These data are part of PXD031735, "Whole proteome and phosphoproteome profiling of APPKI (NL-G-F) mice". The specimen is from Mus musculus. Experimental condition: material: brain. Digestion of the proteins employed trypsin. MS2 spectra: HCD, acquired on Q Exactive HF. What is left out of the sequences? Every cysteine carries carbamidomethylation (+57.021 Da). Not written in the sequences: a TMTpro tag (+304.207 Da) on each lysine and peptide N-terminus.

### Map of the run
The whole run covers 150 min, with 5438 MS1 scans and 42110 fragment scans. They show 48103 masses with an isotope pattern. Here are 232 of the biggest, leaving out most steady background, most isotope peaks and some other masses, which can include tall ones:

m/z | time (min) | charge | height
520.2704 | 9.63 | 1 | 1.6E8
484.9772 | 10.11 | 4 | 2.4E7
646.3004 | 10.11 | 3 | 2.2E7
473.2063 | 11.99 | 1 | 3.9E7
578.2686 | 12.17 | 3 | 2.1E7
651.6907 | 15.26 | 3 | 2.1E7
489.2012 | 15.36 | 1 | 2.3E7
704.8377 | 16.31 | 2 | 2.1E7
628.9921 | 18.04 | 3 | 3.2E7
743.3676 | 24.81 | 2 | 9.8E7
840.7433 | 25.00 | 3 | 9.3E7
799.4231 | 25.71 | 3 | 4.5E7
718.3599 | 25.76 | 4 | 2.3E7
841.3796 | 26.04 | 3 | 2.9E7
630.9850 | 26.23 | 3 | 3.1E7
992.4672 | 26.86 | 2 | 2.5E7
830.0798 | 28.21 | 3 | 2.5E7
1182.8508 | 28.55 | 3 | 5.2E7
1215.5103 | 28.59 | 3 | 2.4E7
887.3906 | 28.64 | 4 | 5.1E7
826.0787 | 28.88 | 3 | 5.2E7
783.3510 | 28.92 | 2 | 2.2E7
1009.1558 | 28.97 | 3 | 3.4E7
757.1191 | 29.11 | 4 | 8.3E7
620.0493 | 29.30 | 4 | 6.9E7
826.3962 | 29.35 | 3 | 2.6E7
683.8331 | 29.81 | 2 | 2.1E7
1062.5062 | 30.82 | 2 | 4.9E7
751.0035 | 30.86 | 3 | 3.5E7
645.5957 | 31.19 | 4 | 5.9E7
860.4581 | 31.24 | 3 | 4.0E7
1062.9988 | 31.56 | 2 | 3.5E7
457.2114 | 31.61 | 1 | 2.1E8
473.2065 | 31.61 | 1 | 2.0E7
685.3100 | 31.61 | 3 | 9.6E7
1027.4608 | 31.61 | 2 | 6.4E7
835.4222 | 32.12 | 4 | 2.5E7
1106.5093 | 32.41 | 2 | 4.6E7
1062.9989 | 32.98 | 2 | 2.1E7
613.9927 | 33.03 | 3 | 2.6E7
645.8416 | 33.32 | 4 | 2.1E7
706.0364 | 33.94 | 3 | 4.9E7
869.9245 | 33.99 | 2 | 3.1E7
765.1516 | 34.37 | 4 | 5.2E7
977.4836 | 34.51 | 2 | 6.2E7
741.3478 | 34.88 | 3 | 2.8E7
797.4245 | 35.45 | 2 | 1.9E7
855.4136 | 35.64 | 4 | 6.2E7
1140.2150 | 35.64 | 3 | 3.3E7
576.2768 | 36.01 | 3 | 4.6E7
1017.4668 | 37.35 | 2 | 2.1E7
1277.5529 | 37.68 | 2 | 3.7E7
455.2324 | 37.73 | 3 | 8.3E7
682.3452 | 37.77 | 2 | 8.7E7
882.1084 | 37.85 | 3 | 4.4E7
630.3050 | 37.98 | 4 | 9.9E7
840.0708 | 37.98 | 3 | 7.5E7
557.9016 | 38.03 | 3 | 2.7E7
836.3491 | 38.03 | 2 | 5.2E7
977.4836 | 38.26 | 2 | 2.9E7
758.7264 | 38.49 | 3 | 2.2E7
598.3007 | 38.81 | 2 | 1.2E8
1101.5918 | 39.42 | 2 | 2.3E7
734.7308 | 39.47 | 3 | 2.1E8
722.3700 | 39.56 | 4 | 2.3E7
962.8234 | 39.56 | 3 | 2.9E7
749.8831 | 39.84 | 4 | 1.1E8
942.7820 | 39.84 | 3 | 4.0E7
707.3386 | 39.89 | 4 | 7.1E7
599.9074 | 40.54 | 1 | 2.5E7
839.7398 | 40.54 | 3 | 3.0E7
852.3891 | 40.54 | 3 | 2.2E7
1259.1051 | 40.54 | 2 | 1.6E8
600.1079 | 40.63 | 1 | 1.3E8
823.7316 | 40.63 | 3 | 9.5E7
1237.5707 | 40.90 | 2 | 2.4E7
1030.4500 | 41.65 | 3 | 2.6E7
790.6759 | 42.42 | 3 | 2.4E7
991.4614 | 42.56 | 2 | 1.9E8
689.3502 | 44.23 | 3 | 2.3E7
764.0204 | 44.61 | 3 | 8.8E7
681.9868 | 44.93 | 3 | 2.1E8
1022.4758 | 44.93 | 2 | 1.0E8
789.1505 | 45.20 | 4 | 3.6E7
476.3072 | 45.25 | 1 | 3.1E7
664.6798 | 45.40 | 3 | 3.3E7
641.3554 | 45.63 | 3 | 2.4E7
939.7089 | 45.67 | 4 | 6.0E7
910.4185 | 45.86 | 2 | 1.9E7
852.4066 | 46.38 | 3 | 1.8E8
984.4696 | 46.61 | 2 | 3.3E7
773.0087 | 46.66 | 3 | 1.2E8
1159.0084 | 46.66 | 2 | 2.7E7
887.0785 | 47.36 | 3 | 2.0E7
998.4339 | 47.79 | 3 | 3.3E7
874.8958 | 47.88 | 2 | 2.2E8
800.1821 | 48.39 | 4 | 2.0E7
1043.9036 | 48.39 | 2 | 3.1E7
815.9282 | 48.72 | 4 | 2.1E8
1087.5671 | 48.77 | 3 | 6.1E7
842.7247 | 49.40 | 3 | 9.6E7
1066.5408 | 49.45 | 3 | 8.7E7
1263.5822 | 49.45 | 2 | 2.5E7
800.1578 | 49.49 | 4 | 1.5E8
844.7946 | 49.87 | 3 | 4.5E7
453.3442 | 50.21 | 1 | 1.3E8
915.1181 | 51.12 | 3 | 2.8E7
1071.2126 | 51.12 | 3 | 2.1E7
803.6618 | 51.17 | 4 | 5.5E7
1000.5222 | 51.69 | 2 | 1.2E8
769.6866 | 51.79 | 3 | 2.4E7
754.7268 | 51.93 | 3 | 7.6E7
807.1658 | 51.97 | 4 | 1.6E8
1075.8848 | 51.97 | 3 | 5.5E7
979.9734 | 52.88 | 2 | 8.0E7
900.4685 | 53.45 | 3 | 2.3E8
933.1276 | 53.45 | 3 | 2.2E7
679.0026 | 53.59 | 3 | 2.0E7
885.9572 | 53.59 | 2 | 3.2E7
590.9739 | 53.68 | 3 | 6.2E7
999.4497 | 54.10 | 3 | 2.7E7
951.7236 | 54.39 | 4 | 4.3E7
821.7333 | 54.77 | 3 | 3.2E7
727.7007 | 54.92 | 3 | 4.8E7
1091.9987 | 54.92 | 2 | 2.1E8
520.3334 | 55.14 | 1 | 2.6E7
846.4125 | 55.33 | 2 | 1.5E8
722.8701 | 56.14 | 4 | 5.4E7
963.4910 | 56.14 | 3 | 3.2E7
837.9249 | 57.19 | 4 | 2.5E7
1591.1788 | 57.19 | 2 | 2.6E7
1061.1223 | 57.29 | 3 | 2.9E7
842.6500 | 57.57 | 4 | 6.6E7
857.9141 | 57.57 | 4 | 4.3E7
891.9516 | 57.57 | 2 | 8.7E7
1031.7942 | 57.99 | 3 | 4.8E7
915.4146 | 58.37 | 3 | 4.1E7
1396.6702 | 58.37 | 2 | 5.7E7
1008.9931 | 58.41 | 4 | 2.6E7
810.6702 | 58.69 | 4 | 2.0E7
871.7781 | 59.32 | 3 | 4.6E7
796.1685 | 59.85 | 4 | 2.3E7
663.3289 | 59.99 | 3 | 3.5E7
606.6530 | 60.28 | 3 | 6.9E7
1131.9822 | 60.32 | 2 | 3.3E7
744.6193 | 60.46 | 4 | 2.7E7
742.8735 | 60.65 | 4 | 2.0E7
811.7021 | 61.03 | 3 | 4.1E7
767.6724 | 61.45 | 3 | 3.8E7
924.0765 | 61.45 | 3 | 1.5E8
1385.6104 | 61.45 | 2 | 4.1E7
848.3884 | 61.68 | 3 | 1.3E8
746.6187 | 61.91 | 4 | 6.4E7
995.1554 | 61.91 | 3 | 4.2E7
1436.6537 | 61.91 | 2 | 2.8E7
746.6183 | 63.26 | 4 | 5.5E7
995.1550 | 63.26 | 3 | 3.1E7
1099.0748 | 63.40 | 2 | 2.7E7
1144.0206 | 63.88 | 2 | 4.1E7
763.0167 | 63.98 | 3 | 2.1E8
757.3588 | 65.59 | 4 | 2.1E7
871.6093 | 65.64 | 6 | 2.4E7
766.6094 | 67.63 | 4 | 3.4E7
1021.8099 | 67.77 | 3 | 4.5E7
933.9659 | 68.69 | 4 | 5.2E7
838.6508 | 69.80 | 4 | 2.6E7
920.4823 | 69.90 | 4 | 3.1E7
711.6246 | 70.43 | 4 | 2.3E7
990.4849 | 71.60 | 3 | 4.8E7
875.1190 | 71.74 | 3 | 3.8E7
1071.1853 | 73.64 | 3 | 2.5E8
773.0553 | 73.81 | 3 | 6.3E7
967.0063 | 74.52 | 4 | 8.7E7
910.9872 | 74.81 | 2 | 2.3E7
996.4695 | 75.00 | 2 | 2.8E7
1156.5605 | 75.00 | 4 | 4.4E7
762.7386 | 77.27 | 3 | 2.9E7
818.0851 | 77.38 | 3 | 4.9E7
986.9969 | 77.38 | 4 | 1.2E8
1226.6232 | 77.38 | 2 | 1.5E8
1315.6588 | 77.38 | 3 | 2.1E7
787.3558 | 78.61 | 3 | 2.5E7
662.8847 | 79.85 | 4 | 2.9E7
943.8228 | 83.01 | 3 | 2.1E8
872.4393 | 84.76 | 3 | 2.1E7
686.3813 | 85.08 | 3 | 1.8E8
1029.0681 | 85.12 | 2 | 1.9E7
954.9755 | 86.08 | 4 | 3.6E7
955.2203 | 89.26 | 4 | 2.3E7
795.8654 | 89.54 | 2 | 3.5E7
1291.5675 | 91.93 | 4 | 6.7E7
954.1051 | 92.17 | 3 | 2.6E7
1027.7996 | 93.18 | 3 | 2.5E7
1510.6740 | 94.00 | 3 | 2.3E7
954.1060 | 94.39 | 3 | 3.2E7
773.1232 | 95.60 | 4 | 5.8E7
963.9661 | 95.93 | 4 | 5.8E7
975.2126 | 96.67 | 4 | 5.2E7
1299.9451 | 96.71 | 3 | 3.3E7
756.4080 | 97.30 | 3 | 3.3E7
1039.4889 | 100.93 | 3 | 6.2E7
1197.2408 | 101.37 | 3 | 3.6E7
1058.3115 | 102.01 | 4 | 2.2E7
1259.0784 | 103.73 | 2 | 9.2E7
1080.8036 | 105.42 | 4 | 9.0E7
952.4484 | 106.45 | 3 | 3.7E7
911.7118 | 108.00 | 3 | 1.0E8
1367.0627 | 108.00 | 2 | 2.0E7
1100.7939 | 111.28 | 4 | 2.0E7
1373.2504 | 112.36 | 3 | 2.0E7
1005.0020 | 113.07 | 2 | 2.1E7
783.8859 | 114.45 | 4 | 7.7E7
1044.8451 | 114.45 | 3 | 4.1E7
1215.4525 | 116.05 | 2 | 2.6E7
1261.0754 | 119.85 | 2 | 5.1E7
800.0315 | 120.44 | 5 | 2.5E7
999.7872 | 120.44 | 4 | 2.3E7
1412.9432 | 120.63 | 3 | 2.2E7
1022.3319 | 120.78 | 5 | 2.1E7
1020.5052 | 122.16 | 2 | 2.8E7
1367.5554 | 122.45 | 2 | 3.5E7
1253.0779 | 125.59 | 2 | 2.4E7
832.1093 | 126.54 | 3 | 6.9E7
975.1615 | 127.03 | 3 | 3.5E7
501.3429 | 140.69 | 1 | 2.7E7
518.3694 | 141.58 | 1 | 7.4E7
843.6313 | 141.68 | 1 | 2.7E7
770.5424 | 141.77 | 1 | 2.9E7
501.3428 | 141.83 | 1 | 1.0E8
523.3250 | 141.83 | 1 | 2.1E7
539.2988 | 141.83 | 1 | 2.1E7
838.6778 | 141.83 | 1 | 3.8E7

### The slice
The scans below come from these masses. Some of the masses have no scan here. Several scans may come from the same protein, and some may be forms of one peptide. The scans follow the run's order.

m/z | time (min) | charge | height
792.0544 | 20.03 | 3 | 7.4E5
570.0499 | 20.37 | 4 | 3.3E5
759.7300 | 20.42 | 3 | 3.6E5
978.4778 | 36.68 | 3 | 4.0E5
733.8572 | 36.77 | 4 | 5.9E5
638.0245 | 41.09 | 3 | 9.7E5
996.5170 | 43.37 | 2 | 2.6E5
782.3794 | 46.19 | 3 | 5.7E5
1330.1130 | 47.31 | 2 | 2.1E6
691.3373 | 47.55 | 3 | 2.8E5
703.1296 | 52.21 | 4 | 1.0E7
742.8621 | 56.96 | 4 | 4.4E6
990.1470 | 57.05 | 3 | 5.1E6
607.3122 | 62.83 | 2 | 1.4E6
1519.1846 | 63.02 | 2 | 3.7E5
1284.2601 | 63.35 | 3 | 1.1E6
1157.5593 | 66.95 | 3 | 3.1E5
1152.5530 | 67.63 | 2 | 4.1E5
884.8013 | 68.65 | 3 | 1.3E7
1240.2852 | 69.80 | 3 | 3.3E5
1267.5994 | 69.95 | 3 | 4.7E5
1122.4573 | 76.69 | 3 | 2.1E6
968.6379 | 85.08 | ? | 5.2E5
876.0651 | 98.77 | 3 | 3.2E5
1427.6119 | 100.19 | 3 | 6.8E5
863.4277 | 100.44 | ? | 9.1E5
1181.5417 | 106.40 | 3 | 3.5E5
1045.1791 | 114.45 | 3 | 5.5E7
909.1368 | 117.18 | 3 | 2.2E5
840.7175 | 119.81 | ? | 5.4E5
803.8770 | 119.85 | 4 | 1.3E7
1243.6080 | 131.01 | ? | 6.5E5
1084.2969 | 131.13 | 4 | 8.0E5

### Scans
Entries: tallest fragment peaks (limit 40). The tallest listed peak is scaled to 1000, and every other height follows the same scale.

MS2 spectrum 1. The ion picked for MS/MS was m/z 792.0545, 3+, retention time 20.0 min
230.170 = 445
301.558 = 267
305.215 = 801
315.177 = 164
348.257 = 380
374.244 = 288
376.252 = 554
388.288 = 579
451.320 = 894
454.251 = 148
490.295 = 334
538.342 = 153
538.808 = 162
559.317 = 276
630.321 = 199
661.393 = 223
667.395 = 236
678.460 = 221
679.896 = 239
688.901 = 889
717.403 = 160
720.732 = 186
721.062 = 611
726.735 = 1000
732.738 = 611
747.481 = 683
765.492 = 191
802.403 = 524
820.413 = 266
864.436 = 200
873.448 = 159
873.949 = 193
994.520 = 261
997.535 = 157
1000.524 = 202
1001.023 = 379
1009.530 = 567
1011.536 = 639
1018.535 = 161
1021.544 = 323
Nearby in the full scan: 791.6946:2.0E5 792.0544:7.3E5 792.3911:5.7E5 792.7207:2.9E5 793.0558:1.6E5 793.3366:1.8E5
Labelled peaks:
451.320  y1 +K
678.460  y3 +AR
376.252  b1 +A
490.295  b2 +N
747.481  y4-H3PO4
374.244  y4-H3PO4++
688.901  y10-H3PO4++
559.317  b3-H3PO4
802.403  b5-H3PO4
348.257  a1
315.177  int. ASR
305.215  tag ion
Ranked matches:
1) ANS(ph)QDSLASRDS(ph)ARK | 80%
2) ANS(ph)QDS(ph)LASRDSARK | 10%
3) ANS(ph)QDSLAS(ph)RDSARK | 5%
The peaks do not settle the modification site.

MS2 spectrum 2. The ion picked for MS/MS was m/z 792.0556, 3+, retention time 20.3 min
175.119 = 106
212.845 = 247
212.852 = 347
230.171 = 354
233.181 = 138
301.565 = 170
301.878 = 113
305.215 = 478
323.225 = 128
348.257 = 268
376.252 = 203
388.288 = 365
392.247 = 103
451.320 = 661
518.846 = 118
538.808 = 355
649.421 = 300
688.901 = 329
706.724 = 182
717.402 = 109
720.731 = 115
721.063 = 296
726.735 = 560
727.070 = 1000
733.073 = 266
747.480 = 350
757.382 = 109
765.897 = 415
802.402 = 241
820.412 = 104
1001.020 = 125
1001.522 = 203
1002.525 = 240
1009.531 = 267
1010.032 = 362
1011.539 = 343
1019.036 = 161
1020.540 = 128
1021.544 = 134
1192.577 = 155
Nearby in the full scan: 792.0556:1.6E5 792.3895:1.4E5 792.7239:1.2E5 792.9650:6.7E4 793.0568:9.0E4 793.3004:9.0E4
Labelled peaks:
451.320  y1 +K
376.252  b1 +A
747.480  y4-H3PO4
688.901  y10-H3PO4++
802.402  b5-H3PO4
1002.525  b7-H3PO4
348.257  a1
305.215  tag ion
Ranked matches:
1) ANS(ph)QDSLASRDS(ph)ARK | 65%
2) ANSQDSLAS(ph)RDS(ph)ARK | 10%
3) ANSQDS(ph)LASRDS(ph)ARK | 5%
The peaks do not settle the modification site.

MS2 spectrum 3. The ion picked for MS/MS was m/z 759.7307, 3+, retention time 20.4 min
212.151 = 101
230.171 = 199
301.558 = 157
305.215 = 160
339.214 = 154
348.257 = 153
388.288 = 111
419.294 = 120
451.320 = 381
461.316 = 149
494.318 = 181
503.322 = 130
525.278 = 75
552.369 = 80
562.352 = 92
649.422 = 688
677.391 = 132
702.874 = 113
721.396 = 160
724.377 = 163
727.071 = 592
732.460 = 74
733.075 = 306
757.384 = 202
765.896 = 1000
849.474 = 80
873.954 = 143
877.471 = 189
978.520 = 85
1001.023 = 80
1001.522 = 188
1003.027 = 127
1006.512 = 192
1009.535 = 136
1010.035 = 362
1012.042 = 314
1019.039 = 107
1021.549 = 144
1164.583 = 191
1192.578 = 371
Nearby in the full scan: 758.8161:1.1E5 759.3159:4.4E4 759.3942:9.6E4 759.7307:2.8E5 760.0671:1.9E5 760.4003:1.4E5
Labelled peaks:
451.320  y1 +K
552.369  y2 +T
649.422  y3 +P
461.316  b1 +R
677.391  b3 +SE
877.471  b5 +AE
1006.512  b6 +E
1192.578  b8 +GE
724.377  b10++ +VR
732.460  y4-H3PO4
494.318  y6-H3PO4++
765.896  b11-H3PO4++
849.474  a5
978.520  a6
1164.583  a8
727.071  precursor-H3PO4+++
305.215  tag ion
Ranked matches:
1) RSEAEEGEVRT(ph)PTK | 99%

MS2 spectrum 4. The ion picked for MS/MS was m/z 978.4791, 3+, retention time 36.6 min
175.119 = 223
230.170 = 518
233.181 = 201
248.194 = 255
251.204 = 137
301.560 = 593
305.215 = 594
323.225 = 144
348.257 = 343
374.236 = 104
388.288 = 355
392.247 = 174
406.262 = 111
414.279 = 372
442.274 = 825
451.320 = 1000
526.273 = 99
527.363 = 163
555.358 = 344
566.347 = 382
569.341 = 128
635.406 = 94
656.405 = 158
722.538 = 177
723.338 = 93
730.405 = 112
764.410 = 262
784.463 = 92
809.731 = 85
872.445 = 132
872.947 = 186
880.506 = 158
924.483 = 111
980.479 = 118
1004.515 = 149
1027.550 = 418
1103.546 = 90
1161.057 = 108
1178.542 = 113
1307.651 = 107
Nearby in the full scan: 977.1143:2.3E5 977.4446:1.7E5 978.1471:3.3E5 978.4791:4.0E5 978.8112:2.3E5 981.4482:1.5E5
Labelled peaks:
451.320  y1 +K
566.347  y2 +D
442.274  b1 +H
555.358  b2 +L
656.405  b3 +T
784.463  b4 +Q
1027.550  b6 +QD
764.410  y4-CH4SO
414.279  a1
527.363  a2
305.215  tag ion
Ranked matches:
1) HLTQQDTRPAEQS(ph)LDM(ox)DDK picked at isotope +1 | 40%
2) HLTQQDT(ph)RPAEQSLDM(ox)DDK picked at isotope +1 | 30%
The peaks do not settle the modification site.

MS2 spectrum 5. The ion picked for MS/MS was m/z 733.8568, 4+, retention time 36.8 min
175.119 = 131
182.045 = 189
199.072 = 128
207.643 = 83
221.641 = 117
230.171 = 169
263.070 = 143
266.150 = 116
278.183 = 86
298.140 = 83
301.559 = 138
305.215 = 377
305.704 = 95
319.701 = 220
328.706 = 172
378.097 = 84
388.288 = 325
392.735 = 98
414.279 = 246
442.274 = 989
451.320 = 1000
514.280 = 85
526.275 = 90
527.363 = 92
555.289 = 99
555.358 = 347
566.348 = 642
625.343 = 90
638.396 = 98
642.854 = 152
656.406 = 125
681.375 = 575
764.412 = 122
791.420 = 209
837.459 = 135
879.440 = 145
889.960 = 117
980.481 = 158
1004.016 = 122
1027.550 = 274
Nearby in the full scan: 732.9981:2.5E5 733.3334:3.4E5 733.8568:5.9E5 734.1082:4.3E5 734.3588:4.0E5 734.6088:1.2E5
Labelled peaks:
451.320  y1 +K
566.348  y2 +D
681.375  y3 +D
442.274  b1 +H
221.641  b1++
555.358  b2 +L
278.183  b2++
656.406  b3 +T
328.706  b3++
392.735  b4++ +Q
1027.550  b6 +QD
514.280  b6++
642.854  b8++ +TR
791.420  b11++ +PAE
764.412  y4-CH4SO
879.440  y5-CH4SO
638.396  b3-H2O
319.701  b3-H2O++
889.960  b13-H3PO4++
1004.016  b15-H3PO4++
414.279  a1
527.363  a2
263.070  int. DM(ox)
298.140  int. PAE
378.097  int. DM(ox)D
305.215  tag ion
Ranked matches:
1) HLTQQDTRPAEQS(ph)LDM(ox)DDK | 99%

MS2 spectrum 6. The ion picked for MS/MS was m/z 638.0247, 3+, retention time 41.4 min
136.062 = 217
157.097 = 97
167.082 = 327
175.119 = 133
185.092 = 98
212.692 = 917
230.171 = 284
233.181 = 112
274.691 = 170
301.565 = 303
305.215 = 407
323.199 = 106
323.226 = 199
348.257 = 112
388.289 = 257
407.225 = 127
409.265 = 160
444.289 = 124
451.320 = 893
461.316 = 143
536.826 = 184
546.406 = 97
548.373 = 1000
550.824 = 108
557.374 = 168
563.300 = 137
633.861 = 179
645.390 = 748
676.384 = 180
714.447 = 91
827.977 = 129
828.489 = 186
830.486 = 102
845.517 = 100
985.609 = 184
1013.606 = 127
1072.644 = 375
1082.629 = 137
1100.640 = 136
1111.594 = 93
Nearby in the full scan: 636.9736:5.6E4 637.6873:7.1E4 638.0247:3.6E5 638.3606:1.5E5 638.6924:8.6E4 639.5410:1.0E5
Labelled peaks:
451.320  y1 +K
548.373  y2 +P
274.691  y2++
461.316  b1 +R
845.517  b5
1013.606  b7 +PA
1100.640  b8 +S
550.824  b8++
714.447  y4-H3PO4
557.374  b2-NH3
828.489  b5-NH3
1082.629  b8-H2O
633.861  b10-H3PO4++
546.406  a2
985.609  a7
1072.644  a8
305.215  tag ion
Ranked matches:
1) RLPSSPASPS(ph)PK | 99%

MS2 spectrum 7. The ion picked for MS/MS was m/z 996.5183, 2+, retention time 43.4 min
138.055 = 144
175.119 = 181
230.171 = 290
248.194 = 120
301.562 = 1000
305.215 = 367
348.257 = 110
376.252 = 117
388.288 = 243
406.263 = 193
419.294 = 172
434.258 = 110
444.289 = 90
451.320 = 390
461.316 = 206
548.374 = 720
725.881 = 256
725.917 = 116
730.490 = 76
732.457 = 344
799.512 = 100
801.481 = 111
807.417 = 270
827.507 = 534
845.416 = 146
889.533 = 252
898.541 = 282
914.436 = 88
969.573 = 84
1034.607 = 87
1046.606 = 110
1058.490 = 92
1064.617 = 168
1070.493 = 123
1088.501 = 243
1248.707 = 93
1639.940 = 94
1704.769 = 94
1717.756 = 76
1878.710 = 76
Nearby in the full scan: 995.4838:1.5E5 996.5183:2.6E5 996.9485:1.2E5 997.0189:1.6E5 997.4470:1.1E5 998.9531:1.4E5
Relative to scan 6, the neutral mass is about 79.97 Da heavier. Shared peaks include that scan's b1, y1 and y2.
Labelled peaks:
451.320  y1 +K
548.374  y2 +P
732.457  y4 +PS
461.316  b1 +R
801.481  y5-H3PO4
969.573  y7-H3PO4
827.507  b5-H3PO4
305.215  tag ion
Ranked matches:
1) RLPSS(ph)PAS(ph)PSPK | 80%
2) RLPS(ph)SPAS(ph)PSPK | 15%
The peaks do not settle the modification site.

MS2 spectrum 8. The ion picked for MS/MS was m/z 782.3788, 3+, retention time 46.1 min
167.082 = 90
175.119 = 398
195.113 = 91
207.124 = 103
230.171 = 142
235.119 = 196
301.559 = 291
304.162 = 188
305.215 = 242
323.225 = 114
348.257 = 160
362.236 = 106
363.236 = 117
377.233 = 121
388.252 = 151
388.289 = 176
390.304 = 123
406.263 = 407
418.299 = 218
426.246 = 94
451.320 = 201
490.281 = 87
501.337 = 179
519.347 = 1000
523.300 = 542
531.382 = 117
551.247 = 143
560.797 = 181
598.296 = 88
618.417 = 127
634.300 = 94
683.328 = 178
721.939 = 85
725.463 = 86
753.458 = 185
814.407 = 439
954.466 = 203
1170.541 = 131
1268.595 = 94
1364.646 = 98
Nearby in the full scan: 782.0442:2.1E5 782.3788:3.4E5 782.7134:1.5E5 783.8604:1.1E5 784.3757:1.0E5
Labelled peaks:
175.119  y1 +R
304.162  y2 +E
814.407  y7
406.263  b1 +T
519.347  b2 +L
753.458  b4 +PH
377.233  b4++
490.281  b6++ +EP
954.466  y9-H3PO4
1170.541  y11-H3PO4
634.300  y12-H3PO4++
1364.646  y13-H3PO4
501.337  b2-H2O
725.463  a4
195.113  int. PP
207.124  int. PH-CO
235.119  int. PH
305.215  tag ion
Ranked matches:
1) TLPHEPPSEAS(ph)PGQVEER picked at isotope +1 | 99%

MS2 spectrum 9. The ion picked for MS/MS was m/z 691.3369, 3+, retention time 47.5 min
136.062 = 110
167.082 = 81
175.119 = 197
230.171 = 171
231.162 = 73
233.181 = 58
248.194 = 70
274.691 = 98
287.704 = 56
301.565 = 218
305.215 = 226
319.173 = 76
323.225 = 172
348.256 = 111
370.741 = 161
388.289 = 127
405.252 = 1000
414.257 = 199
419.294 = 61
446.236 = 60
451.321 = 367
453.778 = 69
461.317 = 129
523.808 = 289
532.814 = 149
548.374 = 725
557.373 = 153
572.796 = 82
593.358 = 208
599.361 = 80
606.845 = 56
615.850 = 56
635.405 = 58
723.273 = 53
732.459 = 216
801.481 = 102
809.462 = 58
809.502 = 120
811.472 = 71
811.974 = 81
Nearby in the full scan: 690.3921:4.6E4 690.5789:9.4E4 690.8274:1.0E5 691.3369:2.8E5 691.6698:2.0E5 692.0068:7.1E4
Relative to scan 6, this peptide measures about 159.94 Da heavier. Shared peaks include scan 6's b1, y1, y2 and y2++.
Labelled peaks:
451.321  y1 +K
548.374  y2 +P
274.691  y2++
635.405  y3 +S
732.459  y4 +P
461.317  b1 +R
231.162  b1++
287.704  b2++ +L
801.481  y5-H3PO4
557.373  b2-NH3
370.741  b4-H3PO4++
305.215  tag ion
Ranked matches:
1) RLPS(ph)S(ph)PAS(ph)PSPK | 90%

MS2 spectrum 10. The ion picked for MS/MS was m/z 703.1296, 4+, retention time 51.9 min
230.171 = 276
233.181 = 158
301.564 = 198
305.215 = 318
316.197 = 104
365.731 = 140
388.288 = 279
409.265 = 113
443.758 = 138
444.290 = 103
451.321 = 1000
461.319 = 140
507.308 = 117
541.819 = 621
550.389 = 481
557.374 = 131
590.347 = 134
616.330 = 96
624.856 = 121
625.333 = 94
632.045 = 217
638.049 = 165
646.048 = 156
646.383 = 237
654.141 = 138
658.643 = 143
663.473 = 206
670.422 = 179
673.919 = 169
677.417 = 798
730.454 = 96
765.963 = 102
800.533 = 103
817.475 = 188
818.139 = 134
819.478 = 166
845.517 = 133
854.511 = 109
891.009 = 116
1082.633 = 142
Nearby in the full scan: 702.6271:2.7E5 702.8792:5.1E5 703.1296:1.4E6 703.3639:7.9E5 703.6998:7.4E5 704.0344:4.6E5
Labelled peaks:
451.321  y1 +K
677.417  y3 +PE
461.319  b1 +R
845.517  b5
507.308  b7++ +PA
817.475  y5-H3PO4
673.919  y7-H3PO4++
765.963  y9-H3PO4++
557.374  b2-NH3
1082.633  b8-H3PO4
541.819  b8-H3PO4++
590.347  b9-H3PO4++
305.215  tag ion
Ranked matches:
1) RLPSSPAS(ph)PSPKGT(ph)PEK picked at isotope +1 | 95%

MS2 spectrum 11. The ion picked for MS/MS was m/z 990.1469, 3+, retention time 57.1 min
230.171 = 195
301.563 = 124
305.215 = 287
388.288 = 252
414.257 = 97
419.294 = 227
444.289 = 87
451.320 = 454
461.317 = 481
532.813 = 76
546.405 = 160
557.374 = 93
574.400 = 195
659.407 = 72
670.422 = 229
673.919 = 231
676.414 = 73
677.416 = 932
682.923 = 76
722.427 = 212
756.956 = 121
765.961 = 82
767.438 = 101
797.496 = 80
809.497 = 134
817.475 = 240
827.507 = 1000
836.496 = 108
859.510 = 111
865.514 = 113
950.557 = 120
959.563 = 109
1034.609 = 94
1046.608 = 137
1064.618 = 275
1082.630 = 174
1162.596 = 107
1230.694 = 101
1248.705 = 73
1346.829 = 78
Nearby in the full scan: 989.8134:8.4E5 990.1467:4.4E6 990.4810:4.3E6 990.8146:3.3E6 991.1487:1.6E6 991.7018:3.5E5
Labelled peaks:
451.320  y1 +K
677.416  y3 +PE
461.317  b1 +R
574.400  b2 +L
659.407  y3-H2O
817.475  y5-H3PO4
1346.829  y7-H3PO4
673.919  y7-H3PO4++
557.374  b2-NH3
827.507  b5-H3PO4
414.257  b5-H3PO4++
1162.596  b8-H3PO4
546.405  a2
305.215  tag ion
Ranked matches:
1) RLPSS(ph)PAS(ph)PS(ph)PKGT(ph)PEK | 85%
2) RLPS(ph)SPAS(ph)PS(ph)PKGT(ph)PEK | 10%
The peaks do not settle the modification site.

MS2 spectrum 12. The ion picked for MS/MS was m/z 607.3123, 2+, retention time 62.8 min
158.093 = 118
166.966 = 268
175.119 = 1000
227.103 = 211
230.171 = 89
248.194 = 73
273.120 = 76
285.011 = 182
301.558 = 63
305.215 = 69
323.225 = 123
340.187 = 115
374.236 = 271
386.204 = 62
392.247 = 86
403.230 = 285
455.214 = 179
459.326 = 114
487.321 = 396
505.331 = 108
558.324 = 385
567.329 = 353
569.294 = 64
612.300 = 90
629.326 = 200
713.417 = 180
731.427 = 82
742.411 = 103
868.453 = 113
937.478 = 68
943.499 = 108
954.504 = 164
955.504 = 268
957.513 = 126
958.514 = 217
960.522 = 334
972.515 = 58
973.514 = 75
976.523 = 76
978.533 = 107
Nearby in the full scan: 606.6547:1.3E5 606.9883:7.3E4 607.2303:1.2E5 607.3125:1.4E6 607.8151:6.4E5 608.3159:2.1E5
Labelled peaks:
175.119  y1 +R
403.230  y3 +LD
629.326  y5 +PE
742.411  y6 +L
158.093  y1-NH3
273.120  y2-NH3
386.204  y3-NH3
612.300  y5-NH3
487.321  b2-H3PO4
713.417  b4-H3PO4
558.324  precursor-H3PO4++
227.103  int. PE
340.187  int. LPE
455.214  int. PELD
305.215  tag ion
Ranked matches:
1) S(ph)LPELDR | 99%

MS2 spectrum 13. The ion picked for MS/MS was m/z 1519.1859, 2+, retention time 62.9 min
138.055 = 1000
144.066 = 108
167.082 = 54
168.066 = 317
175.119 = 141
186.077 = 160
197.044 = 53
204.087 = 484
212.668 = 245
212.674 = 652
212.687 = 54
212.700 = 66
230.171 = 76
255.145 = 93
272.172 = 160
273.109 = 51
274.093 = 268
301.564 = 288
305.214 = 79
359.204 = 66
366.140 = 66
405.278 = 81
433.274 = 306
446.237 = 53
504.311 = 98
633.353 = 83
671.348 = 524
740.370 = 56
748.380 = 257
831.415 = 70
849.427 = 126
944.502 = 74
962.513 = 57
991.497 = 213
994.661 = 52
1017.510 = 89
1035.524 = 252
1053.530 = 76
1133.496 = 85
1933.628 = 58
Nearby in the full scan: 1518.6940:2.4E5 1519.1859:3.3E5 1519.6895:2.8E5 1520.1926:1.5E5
Labelled peaks:
175.119  y1 +R
272.172  y2 +P
359.204  y3 +S
446.237  y4 +S
671.348  y6 +PQ
1133.496  y10
433.274  b1 +Q
504.311  b2 +A
633.353  b3 +E
748.380  b4 +D
849.427  b5 +T
962.513  b6 +I
255.145  y2-NH3
740.370  y7-H3PO4
1035.524  y10-H3PO4
831.415  b5-H2O
944.502  b6-H2O
405.278  a1
305.214  tag ion
Ranked matches:
1) QAEDTISNASSQLSS(ph)PPTS(ph)PQSSPR picked at isotope +1 | 45%
2) QAEDTIS(ph)NASSQLSSPPTS(ph)PQSSPR picked at isotope +1 | 25%
3) QAEDTISNAS(ph)SQLSSPPTS(ph)PQSSPR picked at isotope +1 | 10%
4) QAEDTISNASS(ph)QLSSPPTS(ph)PQSSPR picked at isotope +1 | 10%
The peaks do not settle the modification site.

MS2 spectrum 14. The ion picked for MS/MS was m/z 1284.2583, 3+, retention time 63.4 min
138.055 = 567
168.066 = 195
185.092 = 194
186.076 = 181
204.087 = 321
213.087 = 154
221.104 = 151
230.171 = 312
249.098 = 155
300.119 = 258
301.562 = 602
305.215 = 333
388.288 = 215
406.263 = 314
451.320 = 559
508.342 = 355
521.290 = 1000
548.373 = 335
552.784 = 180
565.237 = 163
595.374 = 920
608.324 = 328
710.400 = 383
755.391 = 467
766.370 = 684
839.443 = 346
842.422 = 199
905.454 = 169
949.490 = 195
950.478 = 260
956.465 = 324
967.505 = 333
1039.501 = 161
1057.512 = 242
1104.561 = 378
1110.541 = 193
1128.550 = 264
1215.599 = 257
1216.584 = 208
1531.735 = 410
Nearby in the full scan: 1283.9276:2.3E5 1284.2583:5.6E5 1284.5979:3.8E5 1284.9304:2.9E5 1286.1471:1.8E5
Labelled peaks:
451.320  y1 +K
508.342  y2 +G
595.374  y3 +S
710.400  y4 +D
839.443  y5 +E
967.505  y6 +Q
1104.561  y7 +H
552.784  y7++
1531.735  y11
766.370  y11++
950.478  y15++
406.263  b1 +T
521.290  b2 +D
608.324  b3 +S
755.391  b4 +F
842.422  b5 +S
956.465  b6 +N
1057.512  b7 +T
1128.550  b8 +A
949.490  y6-H2O
1039.501  b7-H2O
1110.541  b8-H2O
185.092  int. SP
213.087  int. PD
300.119  int. PSD
565.237  int. PSDQH
305.215  tag ion
Ranked matches:
1) TDSFSNTASS(ph)PDATSPTGPLPSDQHQEDSGK picked at isotope +1 | 40%
2) TDSFSNTASSPDATS(ph)PTGPLPSDQHQEDSGK picked at isotope +1 | 25%
3) TDSFSNTASSPDATSPT(ph)GPLPSDQHQEDSGK picked at isotope +1 | 15%
4) TDSFSNTAS(ph)SPDATSPTGPLPSDQHQEDSGK picked at isotope +1 | 15%
The peaks do not settle the modification site.

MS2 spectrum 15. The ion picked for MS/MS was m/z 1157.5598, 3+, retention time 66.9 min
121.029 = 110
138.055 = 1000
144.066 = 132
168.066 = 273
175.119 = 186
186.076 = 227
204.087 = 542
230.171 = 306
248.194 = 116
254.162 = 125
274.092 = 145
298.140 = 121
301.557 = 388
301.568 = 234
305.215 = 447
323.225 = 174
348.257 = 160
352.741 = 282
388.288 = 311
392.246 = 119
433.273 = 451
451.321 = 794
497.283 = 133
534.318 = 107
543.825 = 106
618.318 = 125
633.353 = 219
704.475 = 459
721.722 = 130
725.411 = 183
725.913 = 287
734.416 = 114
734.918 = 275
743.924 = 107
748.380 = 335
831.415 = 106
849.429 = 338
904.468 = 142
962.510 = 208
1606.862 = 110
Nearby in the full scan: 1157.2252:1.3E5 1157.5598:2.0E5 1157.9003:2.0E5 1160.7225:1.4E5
Labelled peaks:
451.321  y1 +K
704.475  y3 +PR
352.741  y3++
433.273  b1 +Q
633.353  b3 +AE
748.380  b4 +D
849.429  b5 +T
962.510  b6 +I
734.416  y11-H3PO4++
831.415  b5-H2O
305.215  tag ion
734.918  y11-H3PO4++ isotope
Ranked matches:
1) QAEDTIS(ph)NASSQLSSPPTSPQSS(ph)PRK picked at isotope +2 | 25%
2) QAEDTISNASSQLSS(ph)PPTSPQSS(ph)PRK picked at isotope +2 | 25%
3) QAEDTISNAS(ph)SQLSSPPTSPQSS(ph)PRK picked at isotope +2 | 10%
4) QAEDTISNASS(ph)QLSSPPTSPQSS(ph)PRK picked at isotope +2 | 10%
The peaks do not settle the modification site.

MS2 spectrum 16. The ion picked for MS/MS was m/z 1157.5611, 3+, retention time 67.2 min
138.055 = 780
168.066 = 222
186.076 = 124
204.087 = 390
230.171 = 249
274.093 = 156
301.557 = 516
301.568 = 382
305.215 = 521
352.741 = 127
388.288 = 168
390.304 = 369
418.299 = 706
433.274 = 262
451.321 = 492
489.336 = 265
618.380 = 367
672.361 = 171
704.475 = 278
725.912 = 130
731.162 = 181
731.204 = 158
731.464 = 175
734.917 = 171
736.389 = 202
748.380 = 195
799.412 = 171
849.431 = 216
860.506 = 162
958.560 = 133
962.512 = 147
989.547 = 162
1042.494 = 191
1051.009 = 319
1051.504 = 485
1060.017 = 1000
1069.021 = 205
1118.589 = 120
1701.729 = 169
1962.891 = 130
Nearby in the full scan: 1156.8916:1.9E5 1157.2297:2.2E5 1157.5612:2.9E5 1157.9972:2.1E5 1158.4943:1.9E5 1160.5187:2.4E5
Labelled peaks: none made
Ranked matches: none found

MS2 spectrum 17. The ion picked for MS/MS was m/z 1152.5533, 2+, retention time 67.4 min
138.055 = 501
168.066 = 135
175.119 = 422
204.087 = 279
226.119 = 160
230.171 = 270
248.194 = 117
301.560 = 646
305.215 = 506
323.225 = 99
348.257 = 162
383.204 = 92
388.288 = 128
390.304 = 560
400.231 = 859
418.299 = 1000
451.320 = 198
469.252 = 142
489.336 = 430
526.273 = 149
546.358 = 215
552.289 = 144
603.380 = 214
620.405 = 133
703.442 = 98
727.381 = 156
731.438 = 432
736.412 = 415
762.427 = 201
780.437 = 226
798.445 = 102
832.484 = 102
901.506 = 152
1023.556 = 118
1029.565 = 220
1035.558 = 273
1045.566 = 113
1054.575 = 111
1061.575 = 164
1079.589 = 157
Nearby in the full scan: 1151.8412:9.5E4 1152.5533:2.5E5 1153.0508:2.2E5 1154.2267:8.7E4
Labelled peaks:
175.119  y1 +R
400.231  y3 +PQ
418.299  b1 +L
489.336  b2 +A
546.358  b3 +G
603.380  b4 +G
731.438  b5 +Q
832.484  b6 +T
383.204  y3-NH3
469.252  y4-H3PO4
780.437  y7-H3PO4
1079.589  y10-H3PO4
901.506  b7-H3PO4
1029.565  b8-H3PO4
390.304  a1
703.442  a5
226.119  int. QP
305.215  tag ion
Ranked matches:
1) LAGGQTS(ph)QPTTPLTS(ph)PQR | 90%

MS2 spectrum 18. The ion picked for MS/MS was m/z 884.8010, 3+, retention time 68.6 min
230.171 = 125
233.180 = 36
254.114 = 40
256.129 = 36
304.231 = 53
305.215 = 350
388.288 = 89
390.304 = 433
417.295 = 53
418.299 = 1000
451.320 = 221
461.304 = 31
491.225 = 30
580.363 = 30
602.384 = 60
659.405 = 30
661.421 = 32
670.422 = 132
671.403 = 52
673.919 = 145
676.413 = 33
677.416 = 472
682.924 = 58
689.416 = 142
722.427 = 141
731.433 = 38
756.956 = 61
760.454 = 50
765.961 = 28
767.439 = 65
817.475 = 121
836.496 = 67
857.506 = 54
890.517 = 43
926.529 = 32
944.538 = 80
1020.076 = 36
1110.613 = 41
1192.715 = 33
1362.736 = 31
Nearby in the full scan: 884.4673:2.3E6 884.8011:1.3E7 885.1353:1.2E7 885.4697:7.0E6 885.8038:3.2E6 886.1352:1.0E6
Labelled peaks:
451.320  y1 +K
580.363  y2 +E
677.416  y3 +P
418.299  b1 +L
602.384  b3 +PS
689.416  b4 +S
857.506  b6 +PA
944.538  b7 +S
659.405  y3-H2O
760.454  y4-H3PO4
817.475  y5-H3PO4
673.919  y7-H3PO4++
671.403  b4-H2O
926.529  b7-H2O
1110.613  b9-H3PO4
390.304  a1
661.421  a4
256.129  int. SPA
305.215  tag ion
Ranked matches:
1) LPSSPASPS(ph)PKGT(ph)PEK | 70%
2) LPSSPAS(ph)PSPKGT(ph)PEK | 30%
The peaks do not settle the modification site.

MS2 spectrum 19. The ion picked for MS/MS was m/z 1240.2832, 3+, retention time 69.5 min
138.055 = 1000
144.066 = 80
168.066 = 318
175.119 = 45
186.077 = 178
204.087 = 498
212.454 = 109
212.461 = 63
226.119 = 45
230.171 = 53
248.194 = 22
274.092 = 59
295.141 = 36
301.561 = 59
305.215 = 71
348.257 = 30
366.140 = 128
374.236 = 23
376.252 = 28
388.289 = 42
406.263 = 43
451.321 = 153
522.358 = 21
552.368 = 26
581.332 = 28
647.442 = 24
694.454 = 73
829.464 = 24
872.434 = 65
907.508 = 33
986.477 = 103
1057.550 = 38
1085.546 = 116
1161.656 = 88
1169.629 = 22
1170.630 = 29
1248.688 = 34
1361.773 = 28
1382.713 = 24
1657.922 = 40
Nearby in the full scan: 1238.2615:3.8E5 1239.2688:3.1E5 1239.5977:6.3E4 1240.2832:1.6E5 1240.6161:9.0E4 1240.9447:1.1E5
Labelled peaks:
175.119  y1 +R
694.454  y3 +SK
1161.656  y8
581.332  y8++
1248.688  y9 +S
1361.773  y10 +L
1657.922  y14
829.464  y14++
406.263  b1 +T
872.434  b5
986.477  b6 +N
1085.546  b7 +V
1057.550  a7
305.215  tag ion
Ranked matches:
1) TSTYDNVPTS(ph)PQSQGNPAGALSPPASDSKR | 60%
2) TSTYDNVPTSPQS(ph)QGNPAGALSPPASDSKR | 15%
3) TSTYDNVPT(ph)SPQSQGNPAGALSPPASDSKR | 10%
The peaks do not settle the modification site.

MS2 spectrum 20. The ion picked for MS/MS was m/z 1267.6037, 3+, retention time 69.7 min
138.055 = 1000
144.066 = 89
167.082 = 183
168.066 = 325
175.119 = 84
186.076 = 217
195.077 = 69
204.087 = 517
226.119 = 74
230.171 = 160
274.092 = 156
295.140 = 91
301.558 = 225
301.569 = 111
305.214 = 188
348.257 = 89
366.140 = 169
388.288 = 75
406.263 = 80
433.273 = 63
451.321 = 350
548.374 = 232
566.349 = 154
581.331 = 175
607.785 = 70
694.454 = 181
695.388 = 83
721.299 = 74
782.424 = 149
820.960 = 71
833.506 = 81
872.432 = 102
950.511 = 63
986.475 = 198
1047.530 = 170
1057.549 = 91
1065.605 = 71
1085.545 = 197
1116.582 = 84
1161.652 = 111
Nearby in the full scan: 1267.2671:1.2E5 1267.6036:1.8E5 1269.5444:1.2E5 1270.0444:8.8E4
Labelled peaks:
175.119  y1 +R
694.454  y3 +SK
1161.652  y8
581.331  y8++
406.263  b1 +T
872.432  b5
986.475  b6 +N
1085.545  b7 +V
566.349  a3
1057.549  a7
226.119  int. PAG
305.214  tag ion
Ranked matches:
1) TSTYDNVPTS(ph)PQSQGNPAGALS(ph)PPASDSKR picked at isotope +2 | 35%
2) TSTYDNVPTSPQS(ph)QGNPAGALS(ph)PPASDSKR picked at isotope +2 | 10%
3) TSTYDNVPT(ph)SPQSQGNPAGALS(ph)PPASDSKR picked at isotope +2 | 10%
The peaks do not settle the modification site.

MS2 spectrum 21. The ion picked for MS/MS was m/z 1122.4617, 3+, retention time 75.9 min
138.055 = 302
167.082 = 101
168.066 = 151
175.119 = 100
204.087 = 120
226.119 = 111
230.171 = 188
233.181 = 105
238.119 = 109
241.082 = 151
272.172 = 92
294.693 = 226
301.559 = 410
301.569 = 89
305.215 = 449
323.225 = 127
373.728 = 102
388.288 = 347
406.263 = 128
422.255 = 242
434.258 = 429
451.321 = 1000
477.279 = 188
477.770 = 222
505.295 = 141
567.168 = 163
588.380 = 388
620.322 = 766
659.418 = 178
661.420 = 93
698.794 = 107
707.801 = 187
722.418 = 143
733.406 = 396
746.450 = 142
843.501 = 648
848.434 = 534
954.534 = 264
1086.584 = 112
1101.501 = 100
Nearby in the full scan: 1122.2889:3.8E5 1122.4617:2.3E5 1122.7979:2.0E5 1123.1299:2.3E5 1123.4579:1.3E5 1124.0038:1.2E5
Labelled peaks: none made
Ranked matches: no peptide assigned

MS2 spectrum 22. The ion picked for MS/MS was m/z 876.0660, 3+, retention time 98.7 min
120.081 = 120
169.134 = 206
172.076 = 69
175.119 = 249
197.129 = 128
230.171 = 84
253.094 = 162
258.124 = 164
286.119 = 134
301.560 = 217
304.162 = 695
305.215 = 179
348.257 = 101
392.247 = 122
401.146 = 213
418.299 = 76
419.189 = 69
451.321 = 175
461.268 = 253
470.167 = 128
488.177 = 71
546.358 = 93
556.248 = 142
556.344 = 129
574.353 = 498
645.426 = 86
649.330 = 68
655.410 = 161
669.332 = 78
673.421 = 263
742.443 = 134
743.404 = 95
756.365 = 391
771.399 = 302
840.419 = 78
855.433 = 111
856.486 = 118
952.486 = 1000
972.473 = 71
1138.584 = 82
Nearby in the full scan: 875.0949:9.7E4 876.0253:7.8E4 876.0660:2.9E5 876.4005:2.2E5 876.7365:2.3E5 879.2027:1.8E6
Labelled peaks:
175.119  y1 +R
304.162  y2 +E
419.189  y3 +D
556.248  y4 +H
669.332  y5 +L
756.365  y6 +S
855.433  y7 +V
952.486  y8 +P
1138.584  y10 +SV
392.247  b1 +S
771.399  b4 +S(ph)IV
972.473  b6 +SN
461.268  b2-H3PO4
574.353  b3-H3PO4
673.421  b4-H3PO4
840.419  b5-H2O
743.404  a4
169.134  int. VP-CO
197.129  int. VP
253.094  int. HD
649.330  int. PVSLHD
120.081  imm F
305.215  tag ion
Ranked matches:
1) SS(ph)IVSNSS(ph)FDSVPVSLHDER | 50%
2) SS(ph)IVSNS(ph)SFDSVPVSLHDER | 35%
3) SS(ph)IVS(ph)NSSFDSVPVSLHDER | 10%
The peaks do not settle the modification site.

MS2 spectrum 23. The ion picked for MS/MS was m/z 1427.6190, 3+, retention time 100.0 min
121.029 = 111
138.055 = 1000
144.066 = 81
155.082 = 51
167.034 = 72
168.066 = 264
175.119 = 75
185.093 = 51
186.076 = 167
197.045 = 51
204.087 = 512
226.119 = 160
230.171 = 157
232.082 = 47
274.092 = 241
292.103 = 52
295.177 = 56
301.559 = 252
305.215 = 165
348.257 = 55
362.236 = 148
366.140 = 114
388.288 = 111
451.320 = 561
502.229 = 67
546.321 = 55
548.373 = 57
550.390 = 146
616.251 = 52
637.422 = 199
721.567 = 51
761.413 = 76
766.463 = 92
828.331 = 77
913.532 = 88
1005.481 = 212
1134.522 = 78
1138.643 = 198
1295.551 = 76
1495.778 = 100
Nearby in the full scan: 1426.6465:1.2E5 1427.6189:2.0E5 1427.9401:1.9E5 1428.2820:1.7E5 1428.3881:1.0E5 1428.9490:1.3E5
Labelled peaks:
451.320  y1 +K
550.390  y2 +V
637.422  y3 +S
766.463  y4 +E
913.532  y5 +F
1138.643  y7 +PQ
1495.778  y10 +PEM
362.236  b1 +G
546.321  b3 +PS
761.413  b5 +SQ
1005.481  b7 +ED
1134.522  b8 +E
502.229  int. PQFE
305.215  tag ion
Ranked matches:
1) GPSSQEDESGGLEDS(ph)PDRGACST(ph)PEMPQFESVK picked at isotope +2 | 30%
2) GPSSQEDES(ph)GGLEDSPDRGACST(ph)PEMPQFESVK picked at isotope +2 | 15%
3) GPSSQEDES(ph)GGLEDS(ph)PDRGACSTPEMPQFESVK picked at isotope +2 | 15%
4) GPSSQEDESGGLEDS(ph)PDRGACS(ph)TPEMPQFESVK picked at isotope +2 | 10%
The peaks do not settle the modification site.

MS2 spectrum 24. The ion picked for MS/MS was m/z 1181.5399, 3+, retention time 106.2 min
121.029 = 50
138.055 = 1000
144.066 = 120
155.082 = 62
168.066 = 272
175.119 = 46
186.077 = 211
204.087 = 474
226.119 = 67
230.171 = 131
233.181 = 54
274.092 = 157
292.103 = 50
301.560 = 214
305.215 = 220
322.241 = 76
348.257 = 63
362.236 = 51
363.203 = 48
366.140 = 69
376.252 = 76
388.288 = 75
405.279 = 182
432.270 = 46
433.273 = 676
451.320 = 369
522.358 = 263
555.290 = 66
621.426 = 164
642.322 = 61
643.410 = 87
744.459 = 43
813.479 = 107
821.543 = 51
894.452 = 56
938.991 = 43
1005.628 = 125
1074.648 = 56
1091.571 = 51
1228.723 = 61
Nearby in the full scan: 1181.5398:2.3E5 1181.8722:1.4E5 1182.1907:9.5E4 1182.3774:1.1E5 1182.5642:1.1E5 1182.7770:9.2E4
Labelled peaks:
451.320  y1 +K
522.358  y2 +A
621.426  y3 +V
821.543  y5 +SI
1005.628  y7 +PS
433.273  b1 +Q
643.410  b3 +PL
744.459  b4 +T
1074.648  y8-H3PO4
1228.723  y10-H3PO4
813.479  b5-H3PO4
405.279  a1
305.215  tag ion
Ranked matches:
1) QPLTS(ph)PGS(ph)VSS(ph)SRDSSVPGS(ph)PSSIVAK | 30%
2) QPLTS(ph)PGS(ph)VS(ph)SSRDSSVPGS(ph)PSSIVAK | 25%
3) QPLTS(ph)PGSVS(ph)S(ph)SRDSSVPGS(ph)PSSIVAK | 25%
The peaks do not settle the modification site.

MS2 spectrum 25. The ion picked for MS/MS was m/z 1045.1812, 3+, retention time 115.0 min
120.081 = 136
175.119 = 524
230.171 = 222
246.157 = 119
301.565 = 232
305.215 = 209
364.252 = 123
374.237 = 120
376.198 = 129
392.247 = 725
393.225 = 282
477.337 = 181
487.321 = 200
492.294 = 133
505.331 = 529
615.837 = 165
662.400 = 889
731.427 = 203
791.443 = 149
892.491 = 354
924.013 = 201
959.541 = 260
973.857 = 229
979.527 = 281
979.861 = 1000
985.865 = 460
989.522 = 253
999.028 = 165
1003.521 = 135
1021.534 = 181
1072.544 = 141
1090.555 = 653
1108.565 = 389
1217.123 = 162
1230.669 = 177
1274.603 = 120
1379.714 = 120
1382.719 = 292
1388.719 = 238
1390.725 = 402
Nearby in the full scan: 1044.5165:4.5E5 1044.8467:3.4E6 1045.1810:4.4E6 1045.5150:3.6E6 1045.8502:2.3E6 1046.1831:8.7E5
Labelled peaks:
175.119  y1 +R
246.157  y2 +A
393.225  y3 +F
492.294  y4 +V
662.400  y6 +GL
791.443  y7 +E
892.491  y8 +T
1021.534  y9 +E
392.247  b1 +S
505.331  b2 +L
731.427  b4 +PE
959.541  b6 +LD
1230.669  b8 +RD
615.837  b8++
376.198  y3-NH3
1003.521  y9-H2O
1090.555  y10-H3PO4
487.321  b2-H2O
924.013  b11-H3PO4++
364.252  a1
477.337  a2
120.081  imm F
305.215  tag ion
Ranked matches:
1) SLPELDRDKS(ph)DS(ph)ETEGLVFAR picked at isotope +1 | 99%

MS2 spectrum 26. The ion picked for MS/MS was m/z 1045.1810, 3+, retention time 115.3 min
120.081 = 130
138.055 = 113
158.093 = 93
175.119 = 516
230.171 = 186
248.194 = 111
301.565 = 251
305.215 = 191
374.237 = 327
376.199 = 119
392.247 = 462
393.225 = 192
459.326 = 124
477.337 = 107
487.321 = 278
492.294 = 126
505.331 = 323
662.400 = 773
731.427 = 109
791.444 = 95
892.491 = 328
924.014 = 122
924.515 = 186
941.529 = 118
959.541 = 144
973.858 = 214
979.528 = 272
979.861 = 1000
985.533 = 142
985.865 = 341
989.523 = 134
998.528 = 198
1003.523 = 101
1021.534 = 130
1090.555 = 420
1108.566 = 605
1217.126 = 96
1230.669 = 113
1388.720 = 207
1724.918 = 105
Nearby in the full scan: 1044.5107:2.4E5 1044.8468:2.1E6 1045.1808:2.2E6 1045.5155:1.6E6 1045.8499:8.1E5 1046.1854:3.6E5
Labelled peaks:
175.119  y1 +R
393.225  y3 +FA
492.294  y4 +V
662.400  y6 +GL
791.444  y7 +E
892.491  y8 +T
1021.534  y9 +E
392.247  b1 +S
505.331  b2 +L
731.427  b4 +PE
959.541  b6 +LD
1230.669  b8 +RD
158.093  y1-NH3
376.199  y3-NH3
1003.523  y9-H2O
1090.555  y10-H3PO4
487.321  b2-H2O
941.529  b6-H2O
924.014  b11-H3PO4++
477.337  a2
120.081  imm F
305.215  tag ion
924.515  b11-H3PO4++ isotope
Ranked matches:
1) SLPELDRDKS(ph)DS(ph)ETEGLVFAR picked at isotope +1 | 99%

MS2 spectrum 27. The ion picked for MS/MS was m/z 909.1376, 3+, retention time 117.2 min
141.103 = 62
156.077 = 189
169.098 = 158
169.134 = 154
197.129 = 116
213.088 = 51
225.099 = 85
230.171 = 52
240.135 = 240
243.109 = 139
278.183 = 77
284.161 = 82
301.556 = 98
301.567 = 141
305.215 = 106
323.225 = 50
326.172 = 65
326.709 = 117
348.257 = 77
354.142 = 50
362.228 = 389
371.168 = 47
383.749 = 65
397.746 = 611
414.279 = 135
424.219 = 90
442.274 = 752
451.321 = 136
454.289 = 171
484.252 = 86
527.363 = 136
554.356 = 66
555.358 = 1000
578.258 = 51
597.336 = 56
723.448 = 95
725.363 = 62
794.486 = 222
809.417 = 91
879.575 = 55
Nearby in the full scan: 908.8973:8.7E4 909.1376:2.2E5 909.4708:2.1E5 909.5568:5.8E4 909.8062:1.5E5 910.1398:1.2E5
Labelled peaks:
156.077  y1 +H
243.109  y2 +S
371.168  y3 +Q
484.252  y4 +L
597.336  y5 +L
809.417  y7 +PD
442.274  b1 +H
555.358  b2 +I
278.183  b2++
326.709  b3++ +P
723.448  b4 +A
362.228  b4++
794.486  b5 +A
397.746  b5++
454.289  b6++ +L
225.099  y2-H2O
354.142  y3-NH3
414.279  a1
527.363  a2
141.103  int. PA-CO
169.098  int. PA
169.134  int. PV-CO
197.129  int. PV
213.088  int. PD
240.135  int. PAA
284.161  int. PVS
326.172  int. PDL
305.215  tag ion
Ranked matches:
1) HIPAALPVSGTLSS(ph)SNPDLLQSH | 30%
2) HIPAALPVSGTLS(ph)SSNPDLLQSH | 25%
3) HIPAALPVSGTLSSS(ph)NPDLLQSH | 20%
4) HIPAALPVS(ph)GTLSSSNPDLLQSH | 10%
The peaks do not settle the modification site.

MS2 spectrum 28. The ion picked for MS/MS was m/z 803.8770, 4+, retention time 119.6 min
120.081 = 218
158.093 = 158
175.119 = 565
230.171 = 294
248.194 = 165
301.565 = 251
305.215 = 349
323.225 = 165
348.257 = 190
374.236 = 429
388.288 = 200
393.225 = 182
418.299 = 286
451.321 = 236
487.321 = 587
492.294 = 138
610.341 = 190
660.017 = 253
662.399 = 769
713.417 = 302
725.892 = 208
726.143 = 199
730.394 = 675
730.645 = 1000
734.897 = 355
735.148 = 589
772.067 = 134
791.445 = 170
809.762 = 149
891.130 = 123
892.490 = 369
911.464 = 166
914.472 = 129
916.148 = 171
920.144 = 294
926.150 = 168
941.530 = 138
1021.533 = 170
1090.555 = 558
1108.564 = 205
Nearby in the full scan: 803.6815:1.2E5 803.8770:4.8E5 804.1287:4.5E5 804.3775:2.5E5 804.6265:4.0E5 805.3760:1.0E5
Labelled peaks: none made
Ranked matches: none found

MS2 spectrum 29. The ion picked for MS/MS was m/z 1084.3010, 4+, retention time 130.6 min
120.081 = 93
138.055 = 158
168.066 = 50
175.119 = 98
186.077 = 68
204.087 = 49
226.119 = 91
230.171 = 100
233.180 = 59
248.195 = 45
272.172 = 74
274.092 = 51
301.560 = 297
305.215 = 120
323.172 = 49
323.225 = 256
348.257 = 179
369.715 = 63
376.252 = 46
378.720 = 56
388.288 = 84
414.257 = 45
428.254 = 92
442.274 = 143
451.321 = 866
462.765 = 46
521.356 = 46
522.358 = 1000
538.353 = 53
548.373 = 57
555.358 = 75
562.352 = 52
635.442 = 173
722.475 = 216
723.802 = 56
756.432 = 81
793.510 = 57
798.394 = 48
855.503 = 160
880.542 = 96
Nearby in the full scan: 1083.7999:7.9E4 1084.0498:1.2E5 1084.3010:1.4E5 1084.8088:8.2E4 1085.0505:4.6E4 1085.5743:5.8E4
Labelled peaks:
451.321  y1 +K
538.353  y2 +S
442.274  b1 +H
555.358  b2 +L
756.432  b4 +SN
378.720  b4++
369.715  b4-H2O++
226.119  int. PAG
305.215  tag ion
Ranked matches:
1) HLSNDQRTSTYDNVPTSPQSQGNPAGALSPPASDSK picked at isotope +1 | 55%

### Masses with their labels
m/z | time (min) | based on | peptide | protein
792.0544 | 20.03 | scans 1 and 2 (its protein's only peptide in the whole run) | ANS(ph)QDSLASRDS(ph)ARK (site uncertain) | Map1s (rests on one peptide)
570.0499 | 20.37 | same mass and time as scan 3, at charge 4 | RSEAEEGEVRT(ph)PTK | Epb41l1
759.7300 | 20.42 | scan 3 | RSEAEEGEVRT(ph)PTK | Epb41l1
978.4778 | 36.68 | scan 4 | HLTQQDTRPAEQS(ph)LDM(ox)DDK picked at isotope +1 (only a guess) | Epb41l1, if the peptide is right
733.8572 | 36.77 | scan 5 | HLTQQDTRPAEQS(ph)LDM(ox)DDK | Epb41l1
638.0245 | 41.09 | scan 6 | RLPSSPASPS(ph)PK | Epb41l1
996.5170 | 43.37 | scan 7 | RLPSS(ph)PAS(ph)PSPK (site uncertain) | Epb41l1
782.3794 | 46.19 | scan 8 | TLPHEPPSEAS(ph)PGQVEER picked at isotope +1 | Epb41l1
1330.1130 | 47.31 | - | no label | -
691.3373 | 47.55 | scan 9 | RLPS(ph)S(ph)PAS(ph)PSPK | Epb41l1
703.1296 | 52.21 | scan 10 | RLPSSPAS(ph)PSPKGT(ph)PEK picked at isotope +1 | Epb41l1
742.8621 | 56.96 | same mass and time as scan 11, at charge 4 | RLPSS(ph)PAS(ph)PS(ph)PKGT(ph)PEK (site uncertain) | Epb41l1
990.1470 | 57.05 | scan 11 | RLPSS(ph)PAS(ph)PS(ph)PKGT(ph)PEK (site uncertain) | Epb41l1
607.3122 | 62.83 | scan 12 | S(ph)LPELDR | Epb41l1
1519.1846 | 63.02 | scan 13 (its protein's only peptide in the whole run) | QAEDTISNASSQLSS(ph)PPTS(ph)PQSSPR picked at isotope +1 (site uncertain) | Rapgef2 (rests on one peptide)
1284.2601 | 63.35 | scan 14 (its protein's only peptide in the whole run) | TDSFSNTASS(ph)PDATSPTGPLPSDQHQEDSGK picked at isotope +1 (site uncertain) | Arhgap25 (rests on one peptide)
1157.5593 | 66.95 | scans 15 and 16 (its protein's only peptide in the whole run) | QAEDTIS(ph)NASSQLSSPPTSPQSS(ph)PRK picked at isotope +2 (only a guess) | Rapgef2, if the peptide is right (rests on one peptide)
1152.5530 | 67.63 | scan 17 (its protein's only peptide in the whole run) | LAGGQTS(ph)QPTTPLTS(ph)PQR | Ube4b (rests on one peptide)
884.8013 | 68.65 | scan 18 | LPSSPASPS(ph)PKGT(ph)PEK (site uncertain) | Epb41l1
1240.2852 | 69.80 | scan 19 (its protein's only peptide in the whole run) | TSTYDNVPTS(ph)PQSQGNPAGALSPPASDSKR (site uncertain) | Arhgap25 (rests on one peptide)
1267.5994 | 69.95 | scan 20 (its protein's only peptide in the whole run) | TSTYDNVPTS(ph)PQSQGNPAGALS(ph)PPASDSKR picked at isotope +2 (only a guess) | Arhgap25, if the peptide is right (rests on one peptide)
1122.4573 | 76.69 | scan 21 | no label | -
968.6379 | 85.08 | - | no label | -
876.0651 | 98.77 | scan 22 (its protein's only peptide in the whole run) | SS(ph)IVSNSS(ph)FDSVPVSLHDER (site uncertain) | Rapgef2 (rests on one peptide)
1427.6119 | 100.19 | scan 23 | GPSSQEDESGGLEDS(ph)PDRGACST(ph)PEMPQFESVK picked at isotope +2 (only a guess) | Epb41l1, if the peptide is right
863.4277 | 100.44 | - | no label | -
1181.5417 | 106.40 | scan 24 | QPLTS(ph)PGS(ph)VSS(ph)SRDSSVPGS(ph)PSSIVAK (only a guess) | Dmtn, if the peptide is right
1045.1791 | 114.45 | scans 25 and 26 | SLPELDRDKS(ph)DS(ph)ETEGLVFAR picked at isotope +1 | Epb41l1
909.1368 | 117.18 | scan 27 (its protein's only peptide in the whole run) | HIPAALPVSGTLSS(ph)SNPDLLQSH (site uncertain) | Rapgef2 (rests on one peptide)
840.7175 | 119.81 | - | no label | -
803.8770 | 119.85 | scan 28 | no label | -
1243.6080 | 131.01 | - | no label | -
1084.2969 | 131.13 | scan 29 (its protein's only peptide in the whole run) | HLSNDQRTSTYDNVPTSPQSQGNPAGALSPPASDSK picked at isotope +1 (uncertain) | Arhgap25, if the peptide is right (rests on one peptide)

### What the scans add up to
- Scans 3, 5, 6, 7, 8, 9, 10, 11, 12, 18, 25 and 26: 8 peptides of Erythrocyte membrane protein band 4.1 like 1 (Epb41l1, E9PV14). These scans cover residues 48-66, 464-477, 536-552, 1110-1127 and 1316-1336 of its 1556 residues. Scans 4 and 23 may belong here too.
- Scans 13, 22 and 27: 3 peptides of Rap guanine nucleotide exchange factor 2 (Rapgef2, Q8CHG7). These scans cover residues 571-593, 1101-1125 and 1151-1170 of its 1496 residues. Scan 15 may belong here too.
- Scans 14 and 19: 2 peptides of Rho GTPase-activating protein 25 (Arhgap25, Q8BYW1). These scans cover residues 394-424 and 500-529 of its 648 residues. Scans 20 and 29 may belong here too.